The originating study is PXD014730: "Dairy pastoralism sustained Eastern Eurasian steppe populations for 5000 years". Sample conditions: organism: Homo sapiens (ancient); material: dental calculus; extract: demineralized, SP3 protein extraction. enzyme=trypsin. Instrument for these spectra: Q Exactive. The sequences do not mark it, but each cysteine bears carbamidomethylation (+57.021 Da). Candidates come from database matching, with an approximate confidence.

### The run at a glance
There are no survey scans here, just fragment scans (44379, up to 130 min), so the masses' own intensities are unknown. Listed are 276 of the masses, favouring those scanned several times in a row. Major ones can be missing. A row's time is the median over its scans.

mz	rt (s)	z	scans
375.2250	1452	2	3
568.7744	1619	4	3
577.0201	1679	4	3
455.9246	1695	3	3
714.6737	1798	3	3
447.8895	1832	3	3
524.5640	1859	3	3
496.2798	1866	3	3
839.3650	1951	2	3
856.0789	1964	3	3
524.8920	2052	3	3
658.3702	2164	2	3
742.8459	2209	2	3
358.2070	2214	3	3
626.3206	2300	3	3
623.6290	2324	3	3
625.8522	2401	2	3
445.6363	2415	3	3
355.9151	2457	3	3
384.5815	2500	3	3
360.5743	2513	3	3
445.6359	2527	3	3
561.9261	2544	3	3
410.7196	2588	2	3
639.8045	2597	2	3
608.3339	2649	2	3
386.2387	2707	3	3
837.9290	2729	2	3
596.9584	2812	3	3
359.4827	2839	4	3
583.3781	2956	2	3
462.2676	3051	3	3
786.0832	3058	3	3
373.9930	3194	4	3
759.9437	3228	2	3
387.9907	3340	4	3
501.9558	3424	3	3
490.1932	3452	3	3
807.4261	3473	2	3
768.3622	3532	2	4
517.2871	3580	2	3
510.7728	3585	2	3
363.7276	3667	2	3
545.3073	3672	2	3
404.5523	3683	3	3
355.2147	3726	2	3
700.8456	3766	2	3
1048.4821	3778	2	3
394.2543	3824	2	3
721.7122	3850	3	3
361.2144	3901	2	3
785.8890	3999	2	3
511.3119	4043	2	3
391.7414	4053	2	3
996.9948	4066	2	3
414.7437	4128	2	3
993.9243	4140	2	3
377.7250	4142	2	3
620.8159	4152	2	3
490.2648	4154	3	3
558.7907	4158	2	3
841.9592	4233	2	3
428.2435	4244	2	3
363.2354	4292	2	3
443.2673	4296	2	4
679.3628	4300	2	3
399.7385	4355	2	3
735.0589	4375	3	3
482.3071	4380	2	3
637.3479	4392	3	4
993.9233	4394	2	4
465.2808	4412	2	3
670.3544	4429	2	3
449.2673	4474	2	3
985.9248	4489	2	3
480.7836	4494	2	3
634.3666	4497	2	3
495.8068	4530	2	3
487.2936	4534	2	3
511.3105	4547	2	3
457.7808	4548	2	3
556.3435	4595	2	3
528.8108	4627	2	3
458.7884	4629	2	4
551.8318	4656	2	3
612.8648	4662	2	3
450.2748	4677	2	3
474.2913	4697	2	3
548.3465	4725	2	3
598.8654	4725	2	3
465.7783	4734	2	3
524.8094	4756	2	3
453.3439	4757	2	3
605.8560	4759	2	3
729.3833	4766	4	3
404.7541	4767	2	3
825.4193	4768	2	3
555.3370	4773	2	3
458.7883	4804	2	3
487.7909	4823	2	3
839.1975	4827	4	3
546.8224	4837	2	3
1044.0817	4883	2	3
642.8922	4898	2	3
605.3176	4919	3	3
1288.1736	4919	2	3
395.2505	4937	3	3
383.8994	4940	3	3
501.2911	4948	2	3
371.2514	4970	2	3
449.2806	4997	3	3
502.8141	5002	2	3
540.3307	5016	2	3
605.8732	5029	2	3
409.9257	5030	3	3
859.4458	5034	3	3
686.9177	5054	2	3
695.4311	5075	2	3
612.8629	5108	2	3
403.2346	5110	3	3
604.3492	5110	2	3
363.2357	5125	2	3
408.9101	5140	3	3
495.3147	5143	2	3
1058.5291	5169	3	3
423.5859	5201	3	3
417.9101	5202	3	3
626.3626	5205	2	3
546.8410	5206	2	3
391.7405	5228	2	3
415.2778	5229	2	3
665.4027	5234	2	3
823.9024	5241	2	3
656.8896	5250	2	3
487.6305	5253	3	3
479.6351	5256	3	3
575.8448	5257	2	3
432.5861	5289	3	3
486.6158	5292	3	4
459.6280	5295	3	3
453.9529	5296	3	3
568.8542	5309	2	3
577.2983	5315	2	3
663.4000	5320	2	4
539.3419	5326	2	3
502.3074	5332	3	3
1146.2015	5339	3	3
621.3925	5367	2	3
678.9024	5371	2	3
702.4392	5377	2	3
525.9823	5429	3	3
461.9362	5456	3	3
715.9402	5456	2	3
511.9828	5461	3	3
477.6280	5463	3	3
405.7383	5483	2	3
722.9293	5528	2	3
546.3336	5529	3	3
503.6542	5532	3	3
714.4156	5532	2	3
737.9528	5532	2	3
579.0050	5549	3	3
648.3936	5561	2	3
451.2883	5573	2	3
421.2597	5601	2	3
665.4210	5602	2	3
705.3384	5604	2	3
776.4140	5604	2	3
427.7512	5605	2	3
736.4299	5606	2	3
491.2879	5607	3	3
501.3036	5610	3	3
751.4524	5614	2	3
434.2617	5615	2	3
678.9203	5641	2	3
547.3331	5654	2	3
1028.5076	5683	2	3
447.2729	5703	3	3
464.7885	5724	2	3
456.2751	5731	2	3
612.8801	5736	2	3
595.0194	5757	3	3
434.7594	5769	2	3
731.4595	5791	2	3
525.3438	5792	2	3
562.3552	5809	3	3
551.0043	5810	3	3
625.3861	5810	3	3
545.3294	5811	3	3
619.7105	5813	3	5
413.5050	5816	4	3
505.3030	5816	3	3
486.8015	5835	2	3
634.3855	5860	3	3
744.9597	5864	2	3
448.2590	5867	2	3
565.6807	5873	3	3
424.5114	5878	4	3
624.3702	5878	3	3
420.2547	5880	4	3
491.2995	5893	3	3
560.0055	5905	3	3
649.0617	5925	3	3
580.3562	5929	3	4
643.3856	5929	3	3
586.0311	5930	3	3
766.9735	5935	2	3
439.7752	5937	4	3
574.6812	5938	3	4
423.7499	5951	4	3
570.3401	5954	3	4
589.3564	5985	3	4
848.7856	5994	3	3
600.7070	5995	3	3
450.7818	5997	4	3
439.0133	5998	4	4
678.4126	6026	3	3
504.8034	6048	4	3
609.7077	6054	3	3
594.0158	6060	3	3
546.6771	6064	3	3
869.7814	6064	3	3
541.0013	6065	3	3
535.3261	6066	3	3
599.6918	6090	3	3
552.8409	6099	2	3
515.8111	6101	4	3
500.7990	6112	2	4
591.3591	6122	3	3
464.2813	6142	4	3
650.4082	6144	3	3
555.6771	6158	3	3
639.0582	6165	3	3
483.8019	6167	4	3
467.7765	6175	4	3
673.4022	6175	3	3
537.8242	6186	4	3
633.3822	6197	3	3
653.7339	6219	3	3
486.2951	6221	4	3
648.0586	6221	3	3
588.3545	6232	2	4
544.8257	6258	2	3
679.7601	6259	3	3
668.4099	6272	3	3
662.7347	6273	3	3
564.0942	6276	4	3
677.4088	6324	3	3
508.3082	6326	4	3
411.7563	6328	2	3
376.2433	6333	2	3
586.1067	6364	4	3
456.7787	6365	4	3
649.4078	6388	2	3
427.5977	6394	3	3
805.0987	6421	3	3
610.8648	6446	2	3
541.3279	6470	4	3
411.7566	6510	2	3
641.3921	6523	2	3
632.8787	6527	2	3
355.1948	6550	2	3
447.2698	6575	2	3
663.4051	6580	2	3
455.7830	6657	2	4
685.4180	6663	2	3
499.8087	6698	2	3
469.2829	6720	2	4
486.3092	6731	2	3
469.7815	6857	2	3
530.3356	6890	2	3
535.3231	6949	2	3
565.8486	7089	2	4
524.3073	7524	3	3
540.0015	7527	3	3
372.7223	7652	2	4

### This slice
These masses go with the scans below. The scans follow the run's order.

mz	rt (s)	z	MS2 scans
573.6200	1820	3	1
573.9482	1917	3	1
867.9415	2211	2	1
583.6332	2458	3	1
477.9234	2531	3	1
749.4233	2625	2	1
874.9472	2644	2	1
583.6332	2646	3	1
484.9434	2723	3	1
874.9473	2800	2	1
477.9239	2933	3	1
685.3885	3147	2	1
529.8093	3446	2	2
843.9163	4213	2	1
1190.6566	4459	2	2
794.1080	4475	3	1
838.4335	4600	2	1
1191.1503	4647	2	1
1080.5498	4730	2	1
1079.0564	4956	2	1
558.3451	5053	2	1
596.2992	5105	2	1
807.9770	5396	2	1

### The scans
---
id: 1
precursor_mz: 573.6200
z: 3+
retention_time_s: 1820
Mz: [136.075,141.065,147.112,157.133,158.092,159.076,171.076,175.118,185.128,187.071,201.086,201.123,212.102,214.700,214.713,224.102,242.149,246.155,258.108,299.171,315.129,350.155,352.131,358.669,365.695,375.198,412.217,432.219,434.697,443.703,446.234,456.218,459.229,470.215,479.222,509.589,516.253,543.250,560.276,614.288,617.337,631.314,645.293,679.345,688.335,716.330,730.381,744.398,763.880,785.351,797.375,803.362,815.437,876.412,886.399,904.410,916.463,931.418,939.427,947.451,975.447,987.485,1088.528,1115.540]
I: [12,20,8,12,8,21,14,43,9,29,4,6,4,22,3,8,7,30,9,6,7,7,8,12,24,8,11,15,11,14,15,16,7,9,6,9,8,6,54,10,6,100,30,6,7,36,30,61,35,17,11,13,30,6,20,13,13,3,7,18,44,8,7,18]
Peak annotations: [(175.118, "y1"), (246.155, "y2"), (375.198, "y3"), (446.234, "y4"), (560.276, "y5"), (631.314, "y6"), (744.398, "y7"), (815.437, "y8"), (459.229, "b4"), (516.253, "b5"), (645.293, "b6"), (716.330, "b7"), (358.669, "b7^2"), (803.362, "b8"), (904.410, "b9"), (975.447, "b10"), (1088.528, "b11"), (158.092, "y1-NH3"), (543.250, "y5-NH3"), (614.288, "y6-NH3"), (350.155, "b7-NH3^2"), (785.351, "b8-H2O"), (886.399, "b9-H2O"), (443.703, "b9-H2O^2"), (479.222, "b10-H2O^2"), (688.335, "a7"), (876.412, "a9"), (947.451, "a10"), (141.065, "int AS-H2O"), (157.133, "int AL-CO"), (159.076, "int AS"), (185.128, "int AL"), (187.071, "int GE"), (201.086, "int EA"), (258.108, "int GEA"), (299.171, "int LAN"), (315.129, "int QGE")]
Possible peptides:
1. SRSQGEASTALANAEAR: 0.99

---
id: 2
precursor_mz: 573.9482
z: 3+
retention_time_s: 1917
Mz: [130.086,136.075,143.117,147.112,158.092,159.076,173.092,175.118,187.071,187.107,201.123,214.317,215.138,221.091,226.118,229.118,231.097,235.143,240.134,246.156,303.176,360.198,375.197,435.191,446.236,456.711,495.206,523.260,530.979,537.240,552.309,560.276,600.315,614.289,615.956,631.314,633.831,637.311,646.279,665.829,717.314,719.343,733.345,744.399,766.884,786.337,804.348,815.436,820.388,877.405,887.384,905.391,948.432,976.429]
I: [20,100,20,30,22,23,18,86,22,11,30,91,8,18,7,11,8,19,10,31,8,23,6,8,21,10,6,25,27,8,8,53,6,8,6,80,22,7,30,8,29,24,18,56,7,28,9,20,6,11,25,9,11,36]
Compared with scan 1, the neutral mass is about 0.98 Da heavier. The peaks in common include that scan's y1, y2, y3, y4, y5, y6, y7 and y8. Shifted by that mass: that scan's b6 to 646.279, b7 to 717.314, b8 to 804.348, b9 to 905.391, b10 to 976.429.
Peak annotations: [(175.118, "y1"), (246.156, "y2"), (375.197, "y3"), (446.236, "y4"), (560.276, "y5"), (631.314, "y6"), (744.399, "y7"), (815.436, "y8"), (646.279, "b6"), (717.314, "b7"), (804.348, "b8"), (905.391, "b9"), (976.429, "b10"), (158.092, "y1-NH3"), (614.289, "y6-NH3"), (786.337, "b8-H2O"), (887.384, "b9-H2O"), (303.176, "a3"), (948.432, "a10"), (159.076, "int AS"), (173.092, "int TA"), (187.071, "int Q[Deamidated]G")]
Possible peptides:
1. SRSQ[Deamidated]GEASTALANAEAR: 0.90

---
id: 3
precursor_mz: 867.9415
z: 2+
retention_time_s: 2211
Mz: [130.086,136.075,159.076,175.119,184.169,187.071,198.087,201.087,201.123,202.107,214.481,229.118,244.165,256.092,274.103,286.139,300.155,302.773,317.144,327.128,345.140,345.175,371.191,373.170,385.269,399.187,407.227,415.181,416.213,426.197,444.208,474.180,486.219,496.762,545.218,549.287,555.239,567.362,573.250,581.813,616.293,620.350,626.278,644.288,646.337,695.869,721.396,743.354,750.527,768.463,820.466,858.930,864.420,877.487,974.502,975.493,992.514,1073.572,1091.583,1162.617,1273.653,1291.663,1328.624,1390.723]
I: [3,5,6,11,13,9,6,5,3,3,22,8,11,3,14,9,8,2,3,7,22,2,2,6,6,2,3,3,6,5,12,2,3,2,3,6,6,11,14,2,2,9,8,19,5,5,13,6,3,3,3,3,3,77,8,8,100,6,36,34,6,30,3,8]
Peak annotations: [(244.165, "y2"), (407.227, "y3"), (620.350, "y5"), (721.396, "y6"), (820.466, "y7"), (877.487, "y8"), (992.514, "y9"), (496.762, "y9^2"), (1091.583, "y10"), (1162.617, "y11"), (581.813, "y11^2"), (1291.663, "y12"), (646.337, "y12^2"), (1390.723, "y13"), (695.869, "y13^2"), (159.076, "b2"), (345.140, "b4"), (444.208, "b5"), (573.250, "b6"), (644.288, "b7"), (743.354, "b8"), (130.086, "y1-NH3"), (974.502, "y9-H2O"), (975.493, "y9-NH3"), (1073.572, "y10-H2O"), (1273.653, "y12-H2O"), (198.087, "b3-H2O"), (327.128, "b4-H2O"), (426.197, "b5-H2O"), (555.239, "b6-H2O"), (626.278, "b7-H2O"), (317.144, "a4"), (416.213, "a5"), (616.293, "a7"), (858.930, "parent-H2O^2"), (187.071, "int GE"), (201.087, "int EA"), (201.123, "int VT"), (229.118, "int EV"), (256.092, "int SGE-H2O"), (274.103, "int SGE"), (286.139, "int GEV"), (300.155, "int VEA"), (371.191, "int VDGV"), (373.170, "int SGEV"), (415.181, "int GEVE"), (136.075, "imm. Y")]
Possible peptides:
1. ASGEVEAVDGVTGRYPK: 0.99

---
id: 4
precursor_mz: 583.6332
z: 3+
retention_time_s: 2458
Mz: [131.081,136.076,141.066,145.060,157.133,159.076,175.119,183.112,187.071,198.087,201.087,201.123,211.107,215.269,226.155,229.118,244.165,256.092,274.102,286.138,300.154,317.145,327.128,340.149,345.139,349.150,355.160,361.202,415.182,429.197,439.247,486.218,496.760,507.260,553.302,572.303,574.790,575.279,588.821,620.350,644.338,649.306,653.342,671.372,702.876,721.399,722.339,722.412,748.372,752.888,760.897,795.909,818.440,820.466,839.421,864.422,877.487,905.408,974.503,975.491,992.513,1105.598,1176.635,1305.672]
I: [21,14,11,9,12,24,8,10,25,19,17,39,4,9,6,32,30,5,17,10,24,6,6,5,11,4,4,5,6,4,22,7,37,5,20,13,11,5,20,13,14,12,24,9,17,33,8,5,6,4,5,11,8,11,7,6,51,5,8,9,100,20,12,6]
Peak annotations: -
Possible peptides: unassigned

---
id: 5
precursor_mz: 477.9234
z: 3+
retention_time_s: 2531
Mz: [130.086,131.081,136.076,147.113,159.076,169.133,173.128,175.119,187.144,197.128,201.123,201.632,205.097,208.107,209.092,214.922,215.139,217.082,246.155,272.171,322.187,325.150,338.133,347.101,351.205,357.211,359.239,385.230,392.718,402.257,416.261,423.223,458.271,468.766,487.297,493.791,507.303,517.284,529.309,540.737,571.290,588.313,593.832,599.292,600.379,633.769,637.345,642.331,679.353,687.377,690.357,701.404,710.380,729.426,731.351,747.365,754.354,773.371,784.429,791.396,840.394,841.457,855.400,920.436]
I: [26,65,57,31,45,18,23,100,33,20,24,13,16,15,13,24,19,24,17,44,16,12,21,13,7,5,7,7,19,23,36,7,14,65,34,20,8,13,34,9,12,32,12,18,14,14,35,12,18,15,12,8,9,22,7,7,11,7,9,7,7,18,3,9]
Peak annotations: [(175.119, "y1"), (402.257, "y3"), (201.632, "y3^2"), (517.284, "y4"), (701.404, "y6"), (351.205, "y6^2"), (458.271, "y8^2"), (493.791, "y9^2"), (529.309, "y10^2"), (593.832, "y11^2"), (637.345, "y12^2"), (159.076, "b2"), (731.351, "b8"), (385.230, "y3-NH3"), (571.290, "y5-NH3"), (131.081, "a2"), (357.211, "int AATL")]
Possible peptides:
1. SASEAATLLADARR: 0.99

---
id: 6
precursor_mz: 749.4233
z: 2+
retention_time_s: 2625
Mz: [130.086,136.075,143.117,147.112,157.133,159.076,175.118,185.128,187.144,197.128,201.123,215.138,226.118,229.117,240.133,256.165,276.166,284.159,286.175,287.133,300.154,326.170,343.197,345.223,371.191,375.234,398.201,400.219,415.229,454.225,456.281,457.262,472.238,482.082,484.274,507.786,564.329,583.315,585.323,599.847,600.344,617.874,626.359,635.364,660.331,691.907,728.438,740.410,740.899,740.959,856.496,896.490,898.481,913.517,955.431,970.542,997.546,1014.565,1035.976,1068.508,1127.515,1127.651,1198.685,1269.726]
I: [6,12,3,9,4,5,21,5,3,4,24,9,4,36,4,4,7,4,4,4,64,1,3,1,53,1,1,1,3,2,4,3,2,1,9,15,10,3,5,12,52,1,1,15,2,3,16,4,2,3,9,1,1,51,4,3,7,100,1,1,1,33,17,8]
Peak annotations: [(175.118, "y1"), (276.166, "y2"), (375.234, "y3"), (600.344, "y5"), (728.438, "y6"), (856.496, "y7"), (913.517, "y8"), (457.262, "y8^2"), (1014.565, "y9"), (507.786, "y9^2"), (1127.651, "y10"), (564.329, "y10^2"), (1198.685, "y11"), (599.847, "y11^2"), (1269.726, "y12"), (635.364, "y12^2"), (691.907, "y13^2"), (229.117, "b2"), (300.154, "b3"), (371.191, "b4"), (484.274, "b5"), (585.323, "b6"), (583.315, "y5-NH3"), (896.490, "y8-NH3"), (997.546, "y9-NH3"), (626.359, "y12-H2O^2"), (201.123, "a2"), (343.197, "a4"), (456.281, "a5"), (740.410, "parent-H2O^2"), (157.133, "int LA-CO"), (159.076, "int TG"), (185.128, "int LA"), (187.144, "int IT-CO"), (197.128, "int IT-H2O"), (215.138, "int IT"), (226.118, "int PQ"), (256.165, "int LAA"), (286.175, "int AIT"), (287.133, "int TGQ"), (400.219, "int ITGQ"), (415.229, "int TGQK")]
Possible peptides:
1. DLAAITGQKPQVTR: 0.99

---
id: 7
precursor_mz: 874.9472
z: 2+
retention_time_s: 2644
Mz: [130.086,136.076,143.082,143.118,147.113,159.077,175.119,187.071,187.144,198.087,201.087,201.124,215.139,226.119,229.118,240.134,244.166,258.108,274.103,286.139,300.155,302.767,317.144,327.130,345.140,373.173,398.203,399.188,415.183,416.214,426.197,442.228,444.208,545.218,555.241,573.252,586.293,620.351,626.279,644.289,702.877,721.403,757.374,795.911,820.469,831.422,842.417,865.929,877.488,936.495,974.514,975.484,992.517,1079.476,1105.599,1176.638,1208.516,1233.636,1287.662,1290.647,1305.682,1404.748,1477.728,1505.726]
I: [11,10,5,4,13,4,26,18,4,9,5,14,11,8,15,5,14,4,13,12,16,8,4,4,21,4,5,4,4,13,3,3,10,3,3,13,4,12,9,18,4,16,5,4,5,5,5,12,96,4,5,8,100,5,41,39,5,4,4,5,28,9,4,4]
Peak annotations: -
Possible peptides: not identified

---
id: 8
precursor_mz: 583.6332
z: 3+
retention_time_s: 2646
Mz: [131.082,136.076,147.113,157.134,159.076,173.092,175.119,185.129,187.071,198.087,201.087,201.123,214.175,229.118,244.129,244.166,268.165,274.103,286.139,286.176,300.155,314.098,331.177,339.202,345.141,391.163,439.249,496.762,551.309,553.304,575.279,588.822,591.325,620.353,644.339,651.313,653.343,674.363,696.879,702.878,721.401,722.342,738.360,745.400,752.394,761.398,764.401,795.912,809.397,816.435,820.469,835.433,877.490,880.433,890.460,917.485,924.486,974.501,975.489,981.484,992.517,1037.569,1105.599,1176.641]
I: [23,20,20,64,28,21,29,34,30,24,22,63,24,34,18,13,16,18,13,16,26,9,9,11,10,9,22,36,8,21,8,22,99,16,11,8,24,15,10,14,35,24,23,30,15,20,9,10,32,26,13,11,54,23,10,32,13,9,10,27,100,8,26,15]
Peak annotations: -
Possible peptides: no peptide assigned

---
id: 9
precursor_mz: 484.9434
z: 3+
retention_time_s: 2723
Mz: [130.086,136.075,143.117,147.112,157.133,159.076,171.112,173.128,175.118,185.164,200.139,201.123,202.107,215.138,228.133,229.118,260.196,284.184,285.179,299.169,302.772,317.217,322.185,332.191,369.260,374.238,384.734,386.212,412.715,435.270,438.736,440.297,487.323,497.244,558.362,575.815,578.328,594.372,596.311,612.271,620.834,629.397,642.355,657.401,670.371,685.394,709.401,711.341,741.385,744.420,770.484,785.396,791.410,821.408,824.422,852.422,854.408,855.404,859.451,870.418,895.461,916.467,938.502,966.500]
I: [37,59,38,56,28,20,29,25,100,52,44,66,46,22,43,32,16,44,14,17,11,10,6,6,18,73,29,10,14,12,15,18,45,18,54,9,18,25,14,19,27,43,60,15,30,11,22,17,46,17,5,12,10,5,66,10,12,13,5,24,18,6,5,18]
Peak annotations: [(147.112, "y1"), (260.196, "y2"), (317.217, "y3"), (374.238, "y4"), (487.323, "y5"), (558.362, "y6"), (629.397, "y7"), (744.420, "y8"), (859.451, "y9"), (916.467, "y10"), (620.834, "y13^2"), (670.371, "y14^2"), (369.260, "b3"), (440.297, "b4"), (594.372, "b6"), (709.401, "b7"), (824.422, "b8"), (412.715, "b8^2"), (895.461, "b9"), (966.500, "b10"), (130.086, "y1-NH3"), (185.164, "a2"), (938.502, "a10"), (228.133, "int IGG"), (299.169, "int AIGG")]
Possible peptides:
1. LVRAPGN[Deamidated]DAAIGGLK: 0.99

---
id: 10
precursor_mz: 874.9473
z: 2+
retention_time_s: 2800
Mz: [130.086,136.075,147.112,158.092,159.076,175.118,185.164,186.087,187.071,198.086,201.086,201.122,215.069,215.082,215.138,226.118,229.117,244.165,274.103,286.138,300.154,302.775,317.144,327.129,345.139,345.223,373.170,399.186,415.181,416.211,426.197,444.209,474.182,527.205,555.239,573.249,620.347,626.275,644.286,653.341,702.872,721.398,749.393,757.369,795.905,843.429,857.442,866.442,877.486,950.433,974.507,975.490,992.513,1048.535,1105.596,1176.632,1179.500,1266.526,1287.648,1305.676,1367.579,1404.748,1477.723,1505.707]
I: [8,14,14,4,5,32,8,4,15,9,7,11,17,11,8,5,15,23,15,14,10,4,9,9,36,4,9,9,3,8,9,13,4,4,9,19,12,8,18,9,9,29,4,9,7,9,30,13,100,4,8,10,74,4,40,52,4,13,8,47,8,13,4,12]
Peak annotations: -
Possible peptides: none found

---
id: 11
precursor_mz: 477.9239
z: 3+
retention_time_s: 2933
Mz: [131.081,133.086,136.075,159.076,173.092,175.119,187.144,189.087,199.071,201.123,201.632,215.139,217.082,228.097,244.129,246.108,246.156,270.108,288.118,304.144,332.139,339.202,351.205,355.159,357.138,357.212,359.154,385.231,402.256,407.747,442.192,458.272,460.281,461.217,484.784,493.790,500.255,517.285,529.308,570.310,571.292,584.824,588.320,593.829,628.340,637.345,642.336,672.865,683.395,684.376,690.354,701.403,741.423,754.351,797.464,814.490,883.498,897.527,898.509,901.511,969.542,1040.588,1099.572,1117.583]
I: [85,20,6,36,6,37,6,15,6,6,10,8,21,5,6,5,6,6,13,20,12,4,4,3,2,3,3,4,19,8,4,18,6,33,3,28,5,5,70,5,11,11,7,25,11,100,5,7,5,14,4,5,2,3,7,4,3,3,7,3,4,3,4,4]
Same precursor as scan 5, but 7 min later. Recurring here: scan 5's y4, y6, y6^2, y8^2, y9^2, y10^2, y11^2 and y12^2.
Peak annotations: [(175.119, "y1"), (402.256, "y3"), (201.632, "y3^2"), (517.285, "y4"), (588.320, "y5"), (701.403, "y6"), (351.205, "y6^2"), (814.490, "y7"), (407.747, "y7^2"), (458.272, "y8^2"), (493.790, "y9^2"), (529.308, "y10^2"), (593.829, "y11^2"), (637.345, "y12^2"), (672.865, "y13^2"), (159.076, "b2"), (246.108, "b3"), (385.231, "y3-NH3"), (500.255, "y4-NH3"), (570.310, "y5-H2O"), (571.292, "y5-NH3"), (683.395, "y6-H2O"), (684.376, "y6-NH3"), (797.464, "y7-NH3"), (897.527, "y8-H2O"), (898.509, "y8-NH3"), (969.542, "y9-NH3"), (484.784, "y9-H2O^2"), (1040.588, "y10-NH3"), (584.824, "y11-H2O^2"), (628.340, "y12-H2O^2"), (228.097, "b3-H2O"), (357.138, "b4-H2O"), (131.081, "a2"), (173.092, "int AT"), (187.144, "int TL-CO"), (189.087, "int SE-CO"), (199.071, "int SE-H2O"), (215.139, "int TL"), (217.082, "int SE"), (244.129, "int AAT"), (270.108, "int ASE-H2O"), (288.118, "int ASE"), (357.212, "int AATL"), (359.154, "int ASEA")]
Possible peptides:
1. SASEAATLLADARR: 0.99

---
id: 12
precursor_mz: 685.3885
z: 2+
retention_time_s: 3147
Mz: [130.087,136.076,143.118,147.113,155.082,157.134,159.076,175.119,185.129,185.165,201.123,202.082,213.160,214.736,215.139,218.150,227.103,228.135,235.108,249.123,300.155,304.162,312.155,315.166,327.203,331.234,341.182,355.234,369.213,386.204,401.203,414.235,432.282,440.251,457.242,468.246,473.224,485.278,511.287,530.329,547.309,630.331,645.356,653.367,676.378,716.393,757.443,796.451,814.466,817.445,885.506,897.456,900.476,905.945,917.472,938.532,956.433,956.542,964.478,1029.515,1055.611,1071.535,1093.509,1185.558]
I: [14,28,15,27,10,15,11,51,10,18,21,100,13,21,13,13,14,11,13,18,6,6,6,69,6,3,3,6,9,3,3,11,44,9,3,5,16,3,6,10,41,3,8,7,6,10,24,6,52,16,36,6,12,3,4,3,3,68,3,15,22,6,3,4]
Peak annotations: [(147.113, "y1"), (218.150, "y2"), (331.234, "y3"), (432.282, "y4"), (547.309, "y5"), (757.443, "y7"), (814.466, "y8"), (885.506, "y9"), (956.542, "y10"), (1055.611, "y11"), (202.082, "b2"), (315.166, "b3"), (414.235, "b4"), (130.087, "y1-NH3"), (201.123, "y2-NH3"), (796.451, "y8-H2O"), (938.532, "y10-H2O"), (468.246, "b5-NH3"), (676.378, "parent-H2O^2"), (155.082, "int GP"), (157.134, "int IA-CO"), (185.129, "int IA"), (185.165, "int LV-CO"), (213.160, "int LV"), (215.139, "int TI"), (228.135, "int NL"), (327.203, "int NLV"), (355.234, "int LVAA"), (401.203, "int DTIA")]
Possible peptides:
1. SNLVAAGPIDTIAK: 0.99

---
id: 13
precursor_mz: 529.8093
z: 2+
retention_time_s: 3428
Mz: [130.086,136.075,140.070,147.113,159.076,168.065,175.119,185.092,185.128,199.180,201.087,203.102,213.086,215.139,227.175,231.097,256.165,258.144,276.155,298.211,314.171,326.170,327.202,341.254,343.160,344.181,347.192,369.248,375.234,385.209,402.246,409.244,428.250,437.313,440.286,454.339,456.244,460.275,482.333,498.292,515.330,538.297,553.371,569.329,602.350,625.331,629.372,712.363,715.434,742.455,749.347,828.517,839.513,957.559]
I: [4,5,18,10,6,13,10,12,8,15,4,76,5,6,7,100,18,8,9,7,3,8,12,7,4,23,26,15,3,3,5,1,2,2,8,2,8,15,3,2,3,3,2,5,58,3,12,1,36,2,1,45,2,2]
Peak annotations: [(147.113, "y1"), (276.155, "y2"), (347.192, "y3"), (460.275, "y4"), (602.350, "y6"), (715.434, "y7"), (828.517, "y8"), (957.559, "y9"), (231.097, "b2"), (344.181, "b3"), (130.086, "y1-NH3"), (258.144, "y2-H2O"), (213.086, "b2-H2O"), (326.170, "b3-H2O"), (203.102, "a2"), (185.128, "int IA"), (199.180, "int LI-CO"), (201.087, "int AE"), (227.175, "int LI"), (256.165, "int IAA"), (298.211, "int LIA"), (314.171, "int IAE"), (327.202, "int AAIA"), (369.248, "int LIAA"), (385.209, "int AIAE")]
Possible peptides:
1. TELIAAIAEK: 0.99

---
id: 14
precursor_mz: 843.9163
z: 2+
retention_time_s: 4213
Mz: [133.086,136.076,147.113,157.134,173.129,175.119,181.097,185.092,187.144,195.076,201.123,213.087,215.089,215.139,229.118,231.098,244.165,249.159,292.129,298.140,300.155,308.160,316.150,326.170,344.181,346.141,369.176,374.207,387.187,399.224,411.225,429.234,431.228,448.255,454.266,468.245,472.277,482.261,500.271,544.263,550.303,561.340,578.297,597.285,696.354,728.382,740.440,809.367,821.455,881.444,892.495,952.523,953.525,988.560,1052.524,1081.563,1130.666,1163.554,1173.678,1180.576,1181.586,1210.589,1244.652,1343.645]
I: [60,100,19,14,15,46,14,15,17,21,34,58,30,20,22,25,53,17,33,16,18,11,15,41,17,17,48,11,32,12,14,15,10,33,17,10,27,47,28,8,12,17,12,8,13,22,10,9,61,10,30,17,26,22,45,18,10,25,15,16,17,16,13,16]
Peak annotations: [(147.113, "y1"), (244.165, "y2"), (448.255, "y4"), (561.340, "y5"), (821.455, "y7"), (892.495, "y8"), (1052.524, "y9"), (1180.576, "y10"), (1343.645, "y11"), (231.098, "b2"), (344.181, "b3"), (374.207, "y3-NH3"), (431.228, "y4-NH3"), (1163.554, "y10-NH3"), (213.087, "b2-H2O"), (326.170, "b3-H2O"), (578.297, "int PYIGF"), (136.076, "imm. Y"), (1181.586, "y10 13C")]
Possible peptides:
1. ETIYQCAPYIGFPK: 0.99

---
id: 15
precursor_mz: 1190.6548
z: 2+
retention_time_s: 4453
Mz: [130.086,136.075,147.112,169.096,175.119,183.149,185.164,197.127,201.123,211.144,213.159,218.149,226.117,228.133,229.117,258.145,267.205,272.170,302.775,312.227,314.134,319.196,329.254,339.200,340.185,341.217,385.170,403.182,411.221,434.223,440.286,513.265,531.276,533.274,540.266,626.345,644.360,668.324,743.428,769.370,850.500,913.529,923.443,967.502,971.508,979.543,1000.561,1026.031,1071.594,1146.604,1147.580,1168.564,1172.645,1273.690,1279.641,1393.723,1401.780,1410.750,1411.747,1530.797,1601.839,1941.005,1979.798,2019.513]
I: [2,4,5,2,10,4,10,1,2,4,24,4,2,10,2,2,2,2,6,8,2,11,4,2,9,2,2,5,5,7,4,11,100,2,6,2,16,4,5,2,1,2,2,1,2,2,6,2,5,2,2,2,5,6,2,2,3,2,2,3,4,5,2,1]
Peak annotations: [(147.112, "y1"), (218.149, "y2"), (319.196, "y3"), (434.223, "y4"), (531.276, "y5"), (644.360, "y6"), (743.428, "y7"), (913.529, "y9"), (1000.561, "y10"), (1071.594, "y11"), (1172.645, "y12"), (1273.690, "y13"), (1530.797, "y15"), (1601.839, "y16"), (1941.005, "y19"), (213.159, "b2"), (312.227, "b3"), (440.286, "b4"), (850.500, "b8"), (979.543, "b9"), (130.086, "y1-NH3"), (201.123, "y2-NH3"), (513.265, "y5-H2O"), (626.345, "y6-H2O"), (1026.031, "y20-H2O^2"), (185.164, "a2"), (183.149, "int PL-CO"), (211.144, "int PL"), (226.117, "int QP"), (228.133, "int VQ"), (258.145, "int SGL"), (314.134, "int PDT"), (339.200, "int QPL"), (340.185, "int PLE"), (341.217, "int LVQ"), (385.170, "int PDTA"), (411.221, "int PLEA"), (540.266, "int PLEAE"), (668.324, "int PLEAEQ")]
Possible peptides:
1. VLVQPLEAEQTTASGLVIPDTAK: 0.99

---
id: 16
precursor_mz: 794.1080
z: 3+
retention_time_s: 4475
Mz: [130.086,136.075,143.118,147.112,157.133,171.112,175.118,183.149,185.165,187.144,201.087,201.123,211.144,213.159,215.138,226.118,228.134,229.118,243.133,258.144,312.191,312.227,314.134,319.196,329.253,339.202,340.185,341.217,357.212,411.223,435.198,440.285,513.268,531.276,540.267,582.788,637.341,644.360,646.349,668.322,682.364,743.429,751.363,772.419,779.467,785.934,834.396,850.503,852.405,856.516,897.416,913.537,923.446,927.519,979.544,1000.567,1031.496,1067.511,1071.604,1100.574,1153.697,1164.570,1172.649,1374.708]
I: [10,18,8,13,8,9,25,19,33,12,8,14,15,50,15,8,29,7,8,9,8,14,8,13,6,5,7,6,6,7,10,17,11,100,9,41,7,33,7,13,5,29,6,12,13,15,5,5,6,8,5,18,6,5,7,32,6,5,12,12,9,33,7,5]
Same neutral mass as scan 15, at another charge and at about the same time. The peaks in common include scan 15's y3, y5, y6, y7, y9, y10, y11 and y12.
Peak annotations: [(147.112, "y1"), (319.196, "y3"), (531.276, "y5"), (644.360, "y6"), (743.429, "y7"), (856.516, "y8"), (913.537, "y9"), (1000.567, "y10"), (1071.604, "y11"), (1172.649, "y12"), (213.159, "b2"), (312.227, "b3"), (440.285, "b4"), (779.467, "b7"), (850.503, "b8"), (979.544, "b9"), (130.086, "y1-NH3"), (201.123, "y2-NH3"), (513.268, "y5-H2O"), (185.165, "a2"), (143.118, "int GL-CO"), (171.112, "int GL"), (183.149, "int PL-CO"), (201.087, "int EA"), (211.144, "int PL"), (215.138, "int LE-CO"), (226.118, "int QP"), (228.134, "int VQ"), (243.133, "int LE"), (258.144, "int SGL"), (314.134, "int PDT"), (339.202, "int QPL"), (340.185, "int PLE"), (341.217, "int LVQ"), (357.212, "int SGLV"), (411.223, "int PLEA"), (540.267, "int PLEAE"), (668.322, "int PLEAEQ")]
Possible peptides:
1. VLVQPLEAEQTTASGLVIPDTAK: 0.99

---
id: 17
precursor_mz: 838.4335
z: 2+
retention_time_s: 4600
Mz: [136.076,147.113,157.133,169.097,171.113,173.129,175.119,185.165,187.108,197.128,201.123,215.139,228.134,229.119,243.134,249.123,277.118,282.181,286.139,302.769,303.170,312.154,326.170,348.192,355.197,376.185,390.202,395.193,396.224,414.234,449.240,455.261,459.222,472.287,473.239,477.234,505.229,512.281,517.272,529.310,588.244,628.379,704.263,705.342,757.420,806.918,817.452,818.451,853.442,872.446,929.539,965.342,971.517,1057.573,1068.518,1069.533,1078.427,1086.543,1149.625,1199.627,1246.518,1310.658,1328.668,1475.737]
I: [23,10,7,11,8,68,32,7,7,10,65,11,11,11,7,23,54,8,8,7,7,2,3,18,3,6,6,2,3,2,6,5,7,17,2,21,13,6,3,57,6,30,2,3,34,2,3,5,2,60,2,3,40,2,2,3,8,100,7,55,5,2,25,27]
Peak annotations: -
Possible peptides: unidentified

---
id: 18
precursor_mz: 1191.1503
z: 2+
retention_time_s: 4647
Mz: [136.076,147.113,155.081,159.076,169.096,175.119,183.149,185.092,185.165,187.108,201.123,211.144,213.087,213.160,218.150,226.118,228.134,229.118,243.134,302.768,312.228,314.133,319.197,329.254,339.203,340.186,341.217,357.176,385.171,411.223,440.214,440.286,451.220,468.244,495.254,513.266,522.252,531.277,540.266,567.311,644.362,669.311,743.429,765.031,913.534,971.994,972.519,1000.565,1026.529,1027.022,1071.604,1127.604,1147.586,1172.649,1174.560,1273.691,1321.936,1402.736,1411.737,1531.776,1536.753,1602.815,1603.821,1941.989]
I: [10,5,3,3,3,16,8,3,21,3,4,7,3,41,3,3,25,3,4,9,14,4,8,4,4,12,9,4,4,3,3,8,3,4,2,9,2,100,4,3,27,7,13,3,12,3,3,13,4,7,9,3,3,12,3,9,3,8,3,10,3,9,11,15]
Against scan 16, this peptide measures about 0.98 Da heavier. Shared peaks include that scan's y3, y5, y6, y7, y9, y10, y11 and y12.
Peak annotations: [(147.113, "y1"), (218.150, "y2"), (319.197, "y3"), (531.277, "y5"), (644.362, "y6"), (743.429, "y7"), (913.534, "y9"), (1000.565, "y10"), (1071.604, "y11"), (1172.649, "y12"), (1273.691, "y13"), (1402.736, "y14"), (1531.776, "y15"), (1602.815, "y16"), (1941.989, "y19"), (213.160, "b2"), (312.228, "b3"), (440.286, "b4"), (201.123, "y2-NH3"), (513.266, "y5-H2O"), (1026.529, "y20-H2O^2"), (1027.022, "y20-NH3^2"), (185.165, "a2"), (159.076, "int AS"), (183.149, "int PL-CO"), (185.092, "int PD-CO"), (211.144, "int PL"), (213.087, "int PD"), (226.118, "int QP"), (228.134, "int VQ"), (243.134, "int LE"), (314.133, "int PDT"), (339.203, "int QPL"), (340.186, "int PLE"), (341.217, "int LVQ"), (385.171, "int PDTA"), (411.223, "int PLEA"), (468.244, "int QPLE"), (540.266, "int PLEAE"), (669.311, "int PLEAEQ[Deamidated]"), (1603.821, "y16 13C")]
Possible peptides:
1. VLVQPLEAEQ[Deamidated]TTASGLVIPDTAK: 0.99

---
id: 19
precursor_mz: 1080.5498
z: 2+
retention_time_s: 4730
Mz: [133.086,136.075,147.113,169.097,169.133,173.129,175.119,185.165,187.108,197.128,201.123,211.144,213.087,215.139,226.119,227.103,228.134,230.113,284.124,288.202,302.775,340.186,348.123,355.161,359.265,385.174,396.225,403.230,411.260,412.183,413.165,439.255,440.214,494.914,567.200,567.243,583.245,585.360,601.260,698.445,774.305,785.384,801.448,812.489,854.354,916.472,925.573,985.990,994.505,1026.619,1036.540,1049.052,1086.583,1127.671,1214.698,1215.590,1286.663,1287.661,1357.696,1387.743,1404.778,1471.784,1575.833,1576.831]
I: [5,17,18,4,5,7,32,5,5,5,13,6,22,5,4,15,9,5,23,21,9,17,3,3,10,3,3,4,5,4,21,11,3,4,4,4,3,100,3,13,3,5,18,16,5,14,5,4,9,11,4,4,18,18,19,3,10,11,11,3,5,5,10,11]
Peak annotations: [(147.113, "y1"), (359.265, "y3"), (585.360, "y5"), (698.445, "y6"), (812.489, "y7"), (925.573, "y8"), (1026.619, "y9"), (1127.671, "y10"), (1214.698, "y11"), (1404.778, "y12"), (1575.833, "y14"), (994.505, "y18^2"), (385.174, "b4"), (1387.743, "y12-NH3"), (985.990, "y18-NH3^2"), (567.243, "b6-H2O"), (284.124, "int PDA"), (340.186, "int IPE"), (413.165, "int PDAE"), (439.255, "int PELV"), (1576.831, "y14 13C")]
Possible peptides:
1. ATPDAEGNW[Trp->Kynurenin]STTLNIPELVK: 0.90

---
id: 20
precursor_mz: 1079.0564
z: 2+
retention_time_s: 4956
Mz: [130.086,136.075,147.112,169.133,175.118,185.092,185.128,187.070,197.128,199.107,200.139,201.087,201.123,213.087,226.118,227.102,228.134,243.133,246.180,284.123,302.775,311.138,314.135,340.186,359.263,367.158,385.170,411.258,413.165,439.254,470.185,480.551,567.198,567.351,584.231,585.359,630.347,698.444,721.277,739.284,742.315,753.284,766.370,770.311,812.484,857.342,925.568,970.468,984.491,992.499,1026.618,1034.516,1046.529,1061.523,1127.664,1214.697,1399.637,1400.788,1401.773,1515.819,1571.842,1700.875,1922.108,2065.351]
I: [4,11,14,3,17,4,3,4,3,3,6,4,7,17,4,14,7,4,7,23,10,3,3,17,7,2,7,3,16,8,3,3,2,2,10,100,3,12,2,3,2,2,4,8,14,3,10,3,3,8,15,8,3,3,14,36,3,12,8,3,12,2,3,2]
Peak annotations: [(147.112, "y1"), (246.180, "y2"), (359.263, "y3"), (585.359, "y5"), (698.444, "y6"), (812.484, "y7"), (925.568, "y8"), (1026.618, "y9"), (1127.664, "y10"), (1214.697, "y11"), (1400.788, "y12"), (1571.842, "y14"), (1700.875, "y15"), (992.499, "y18^2"), (385.170, "b4"), (130.086, "y1-NH3"), (567.351, "y5-H2O"), (1034.516, "y19-NH3^2"), (367.158, "b4-H2O"), (739.284, "b8-NH3"), (185.092, "int PD-CO"), (187.070, "int DA"), (199.107, "int TP"), (200.139, "int LN-CO"), (201.087, "int AE"), (213.087, "int PD"), (227.102, "int PE"), (228.134, "int LN"), (243.133, "int EL"), (284.123, "int PDA"), (314.135, "int TPD"), (340.186, "int IPE"), (413.165, "int PDAE"), (439.254, "int PELV"), (470.185, "int PDAEG"), (584.231, "int PDAEGN")]
Possible peptides:
1. ATPDAEGNWSTTLNIPELVK picked at isotope +1: 0.99

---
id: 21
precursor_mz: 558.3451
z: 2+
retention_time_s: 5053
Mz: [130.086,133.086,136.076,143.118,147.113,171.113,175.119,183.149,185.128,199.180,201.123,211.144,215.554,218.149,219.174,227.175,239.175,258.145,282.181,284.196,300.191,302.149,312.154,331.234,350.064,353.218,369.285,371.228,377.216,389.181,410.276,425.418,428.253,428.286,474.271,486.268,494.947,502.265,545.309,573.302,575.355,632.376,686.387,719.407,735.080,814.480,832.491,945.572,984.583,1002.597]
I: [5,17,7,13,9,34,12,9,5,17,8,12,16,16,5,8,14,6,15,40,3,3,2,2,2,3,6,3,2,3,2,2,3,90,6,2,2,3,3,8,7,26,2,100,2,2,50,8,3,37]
Peak annotations: [(147.113, "y1"), (218.149, "y2"), (331.234, "y3"), (428.286, "y4"), (575.355, "y5"), (632.376, "y6"), (719.407, "y7"), (832.491, "y8"), (945.572, "y9"), (1002.597, "y10"), (171.113, "b2"), (284.196, "b3"), (130.086, "y1-NH3"), (201.123, "y2-NH3"), (410.276, "y4-H2O"), (814.480, "y8-H2O"), (984.583, "y10-H2O"), (143.118, "a2"), (183.149, "int PL-CO"), (185.128, "int LA"), (199.180, "int LL-CO"), (211.144, "int PL"), (227.175, "int LL"), (258.145, "int LSG"), (282.181, "int PLA"), (302.149, "int GFP"), (371.228, "int GLLS"), (389.181, "int SGFP")]
Possible peptides:
1. IGLLSGFPLAK: 0.99

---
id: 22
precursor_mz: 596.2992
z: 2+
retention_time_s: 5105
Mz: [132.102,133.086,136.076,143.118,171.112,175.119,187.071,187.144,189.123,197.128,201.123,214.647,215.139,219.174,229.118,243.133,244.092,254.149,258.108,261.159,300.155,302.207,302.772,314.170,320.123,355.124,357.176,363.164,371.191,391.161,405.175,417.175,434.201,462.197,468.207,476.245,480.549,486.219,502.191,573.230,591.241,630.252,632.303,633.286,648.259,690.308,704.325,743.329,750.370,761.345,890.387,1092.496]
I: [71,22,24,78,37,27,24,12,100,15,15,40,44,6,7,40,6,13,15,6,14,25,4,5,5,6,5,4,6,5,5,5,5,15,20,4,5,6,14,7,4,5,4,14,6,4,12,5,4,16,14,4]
Peak annotations: [(132.102, "y1"), (189.123, "y2"), (302.207, "y3"), (243.133, "b2"), (314.170, "b3"), (371.191, "b4"), (486.219, "b5"), (633.286, "b6"), (704.325, "b7"), (761.345, "b8"), (890.387, "b9"), (171.112, "y2-H2O"), (468.207, "b5-H2O"), (743.329, "b8-H2O"), (215.139, "a2"), (187.071, "int GE"), (244.092, "int AGD"), (258.108, "int EAG"), (300.155, "int GEL"), (320.123, "int GDF"), (357.176, "int GELG"), (391.161, "int AGDF"), (405.175, "int FAGE")]
Possible peptides:
1. LEAGDFAGELGL: 0.99

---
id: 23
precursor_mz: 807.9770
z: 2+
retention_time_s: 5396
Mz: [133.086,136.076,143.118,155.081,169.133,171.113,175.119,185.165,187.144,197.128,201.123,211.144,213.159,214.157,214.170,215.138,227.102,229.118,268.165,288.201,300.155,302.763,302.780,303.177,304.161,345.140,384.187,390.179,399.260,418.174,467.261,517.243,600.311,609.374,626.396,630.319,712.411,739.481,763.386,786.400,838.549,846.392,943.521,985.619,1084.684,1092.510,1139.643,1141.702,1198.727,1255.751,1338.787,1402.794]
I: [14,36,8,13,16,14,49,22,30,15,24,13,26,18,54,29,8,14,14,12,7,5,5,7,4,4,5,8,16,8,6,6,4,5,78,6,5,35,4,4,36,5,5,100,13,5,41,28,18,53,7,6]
Peak annotations: [(175.119, "y1"), (303.177, "y2"), (626.396, "y5"), (739.481, "y6"), (838.549, "y7"), (985.619, "y8"), (1084.684, "y9"), (1141.702, "y10"), (1198.727, "y11"), (1255.751, "y12"), (1402.794, "y13"), (213.159, "b2"), (609.374, "y5-NH3"), (1338.787, "y13-CH4SO"), (467.261, "b6-CH4SO"), (185.165, "a2"), (211.144, "int IP")]
Possible peptides:
1. VIM[Oxidation]GGGVFVIPLIQR: 0.99

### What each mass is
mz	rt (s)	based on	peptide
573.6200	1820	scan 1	SRSQGEASTALANAEAR
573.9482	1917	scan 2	SRSQ[Deamidated]GEASTALANAEAR
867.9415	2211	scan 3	ASGEVEAVDGVTGRYPK
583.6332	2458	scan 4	unassigned
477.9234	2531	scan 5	SASEAATLLADARR
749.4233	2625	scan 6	DLAAITGQKPQVTR
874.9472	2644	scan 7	unassigned
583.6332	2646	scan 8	unassigned
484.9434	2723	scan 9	LVRAPGN[Deamidated]DAAIGGLK
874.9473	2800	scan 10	unassigned
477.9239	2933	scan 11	SASEAATLLADARR
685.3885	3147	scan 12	SNLVAAGPIDTIAK
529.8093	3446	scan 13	TELIAAIAEK
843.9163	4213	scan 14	ETIYQCAPYIGFPK
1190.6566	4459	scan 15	VLVQPLEAEQTTASGLVIPDTAK
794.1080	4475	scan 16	VLVQPLEAEQTTASGLVIPDTAK
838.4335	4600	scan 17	unassigned
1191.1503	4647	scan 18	VLVQPLEAEQ[Deamidated]TTASGLVIPDTAK
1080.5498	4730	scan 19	ATPDAEGNW[Trp->Kynurenin]STTLNIPELVK
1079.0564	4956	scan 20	ATPDAEGNWSTTLNIPELVK picked at isotope +1
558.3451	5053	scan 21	IGLLSGFPLAK
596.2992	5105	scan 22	LEAGDFAGELGL
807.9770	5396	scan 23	VIM[Oxidation]GGGVFVIPLIQR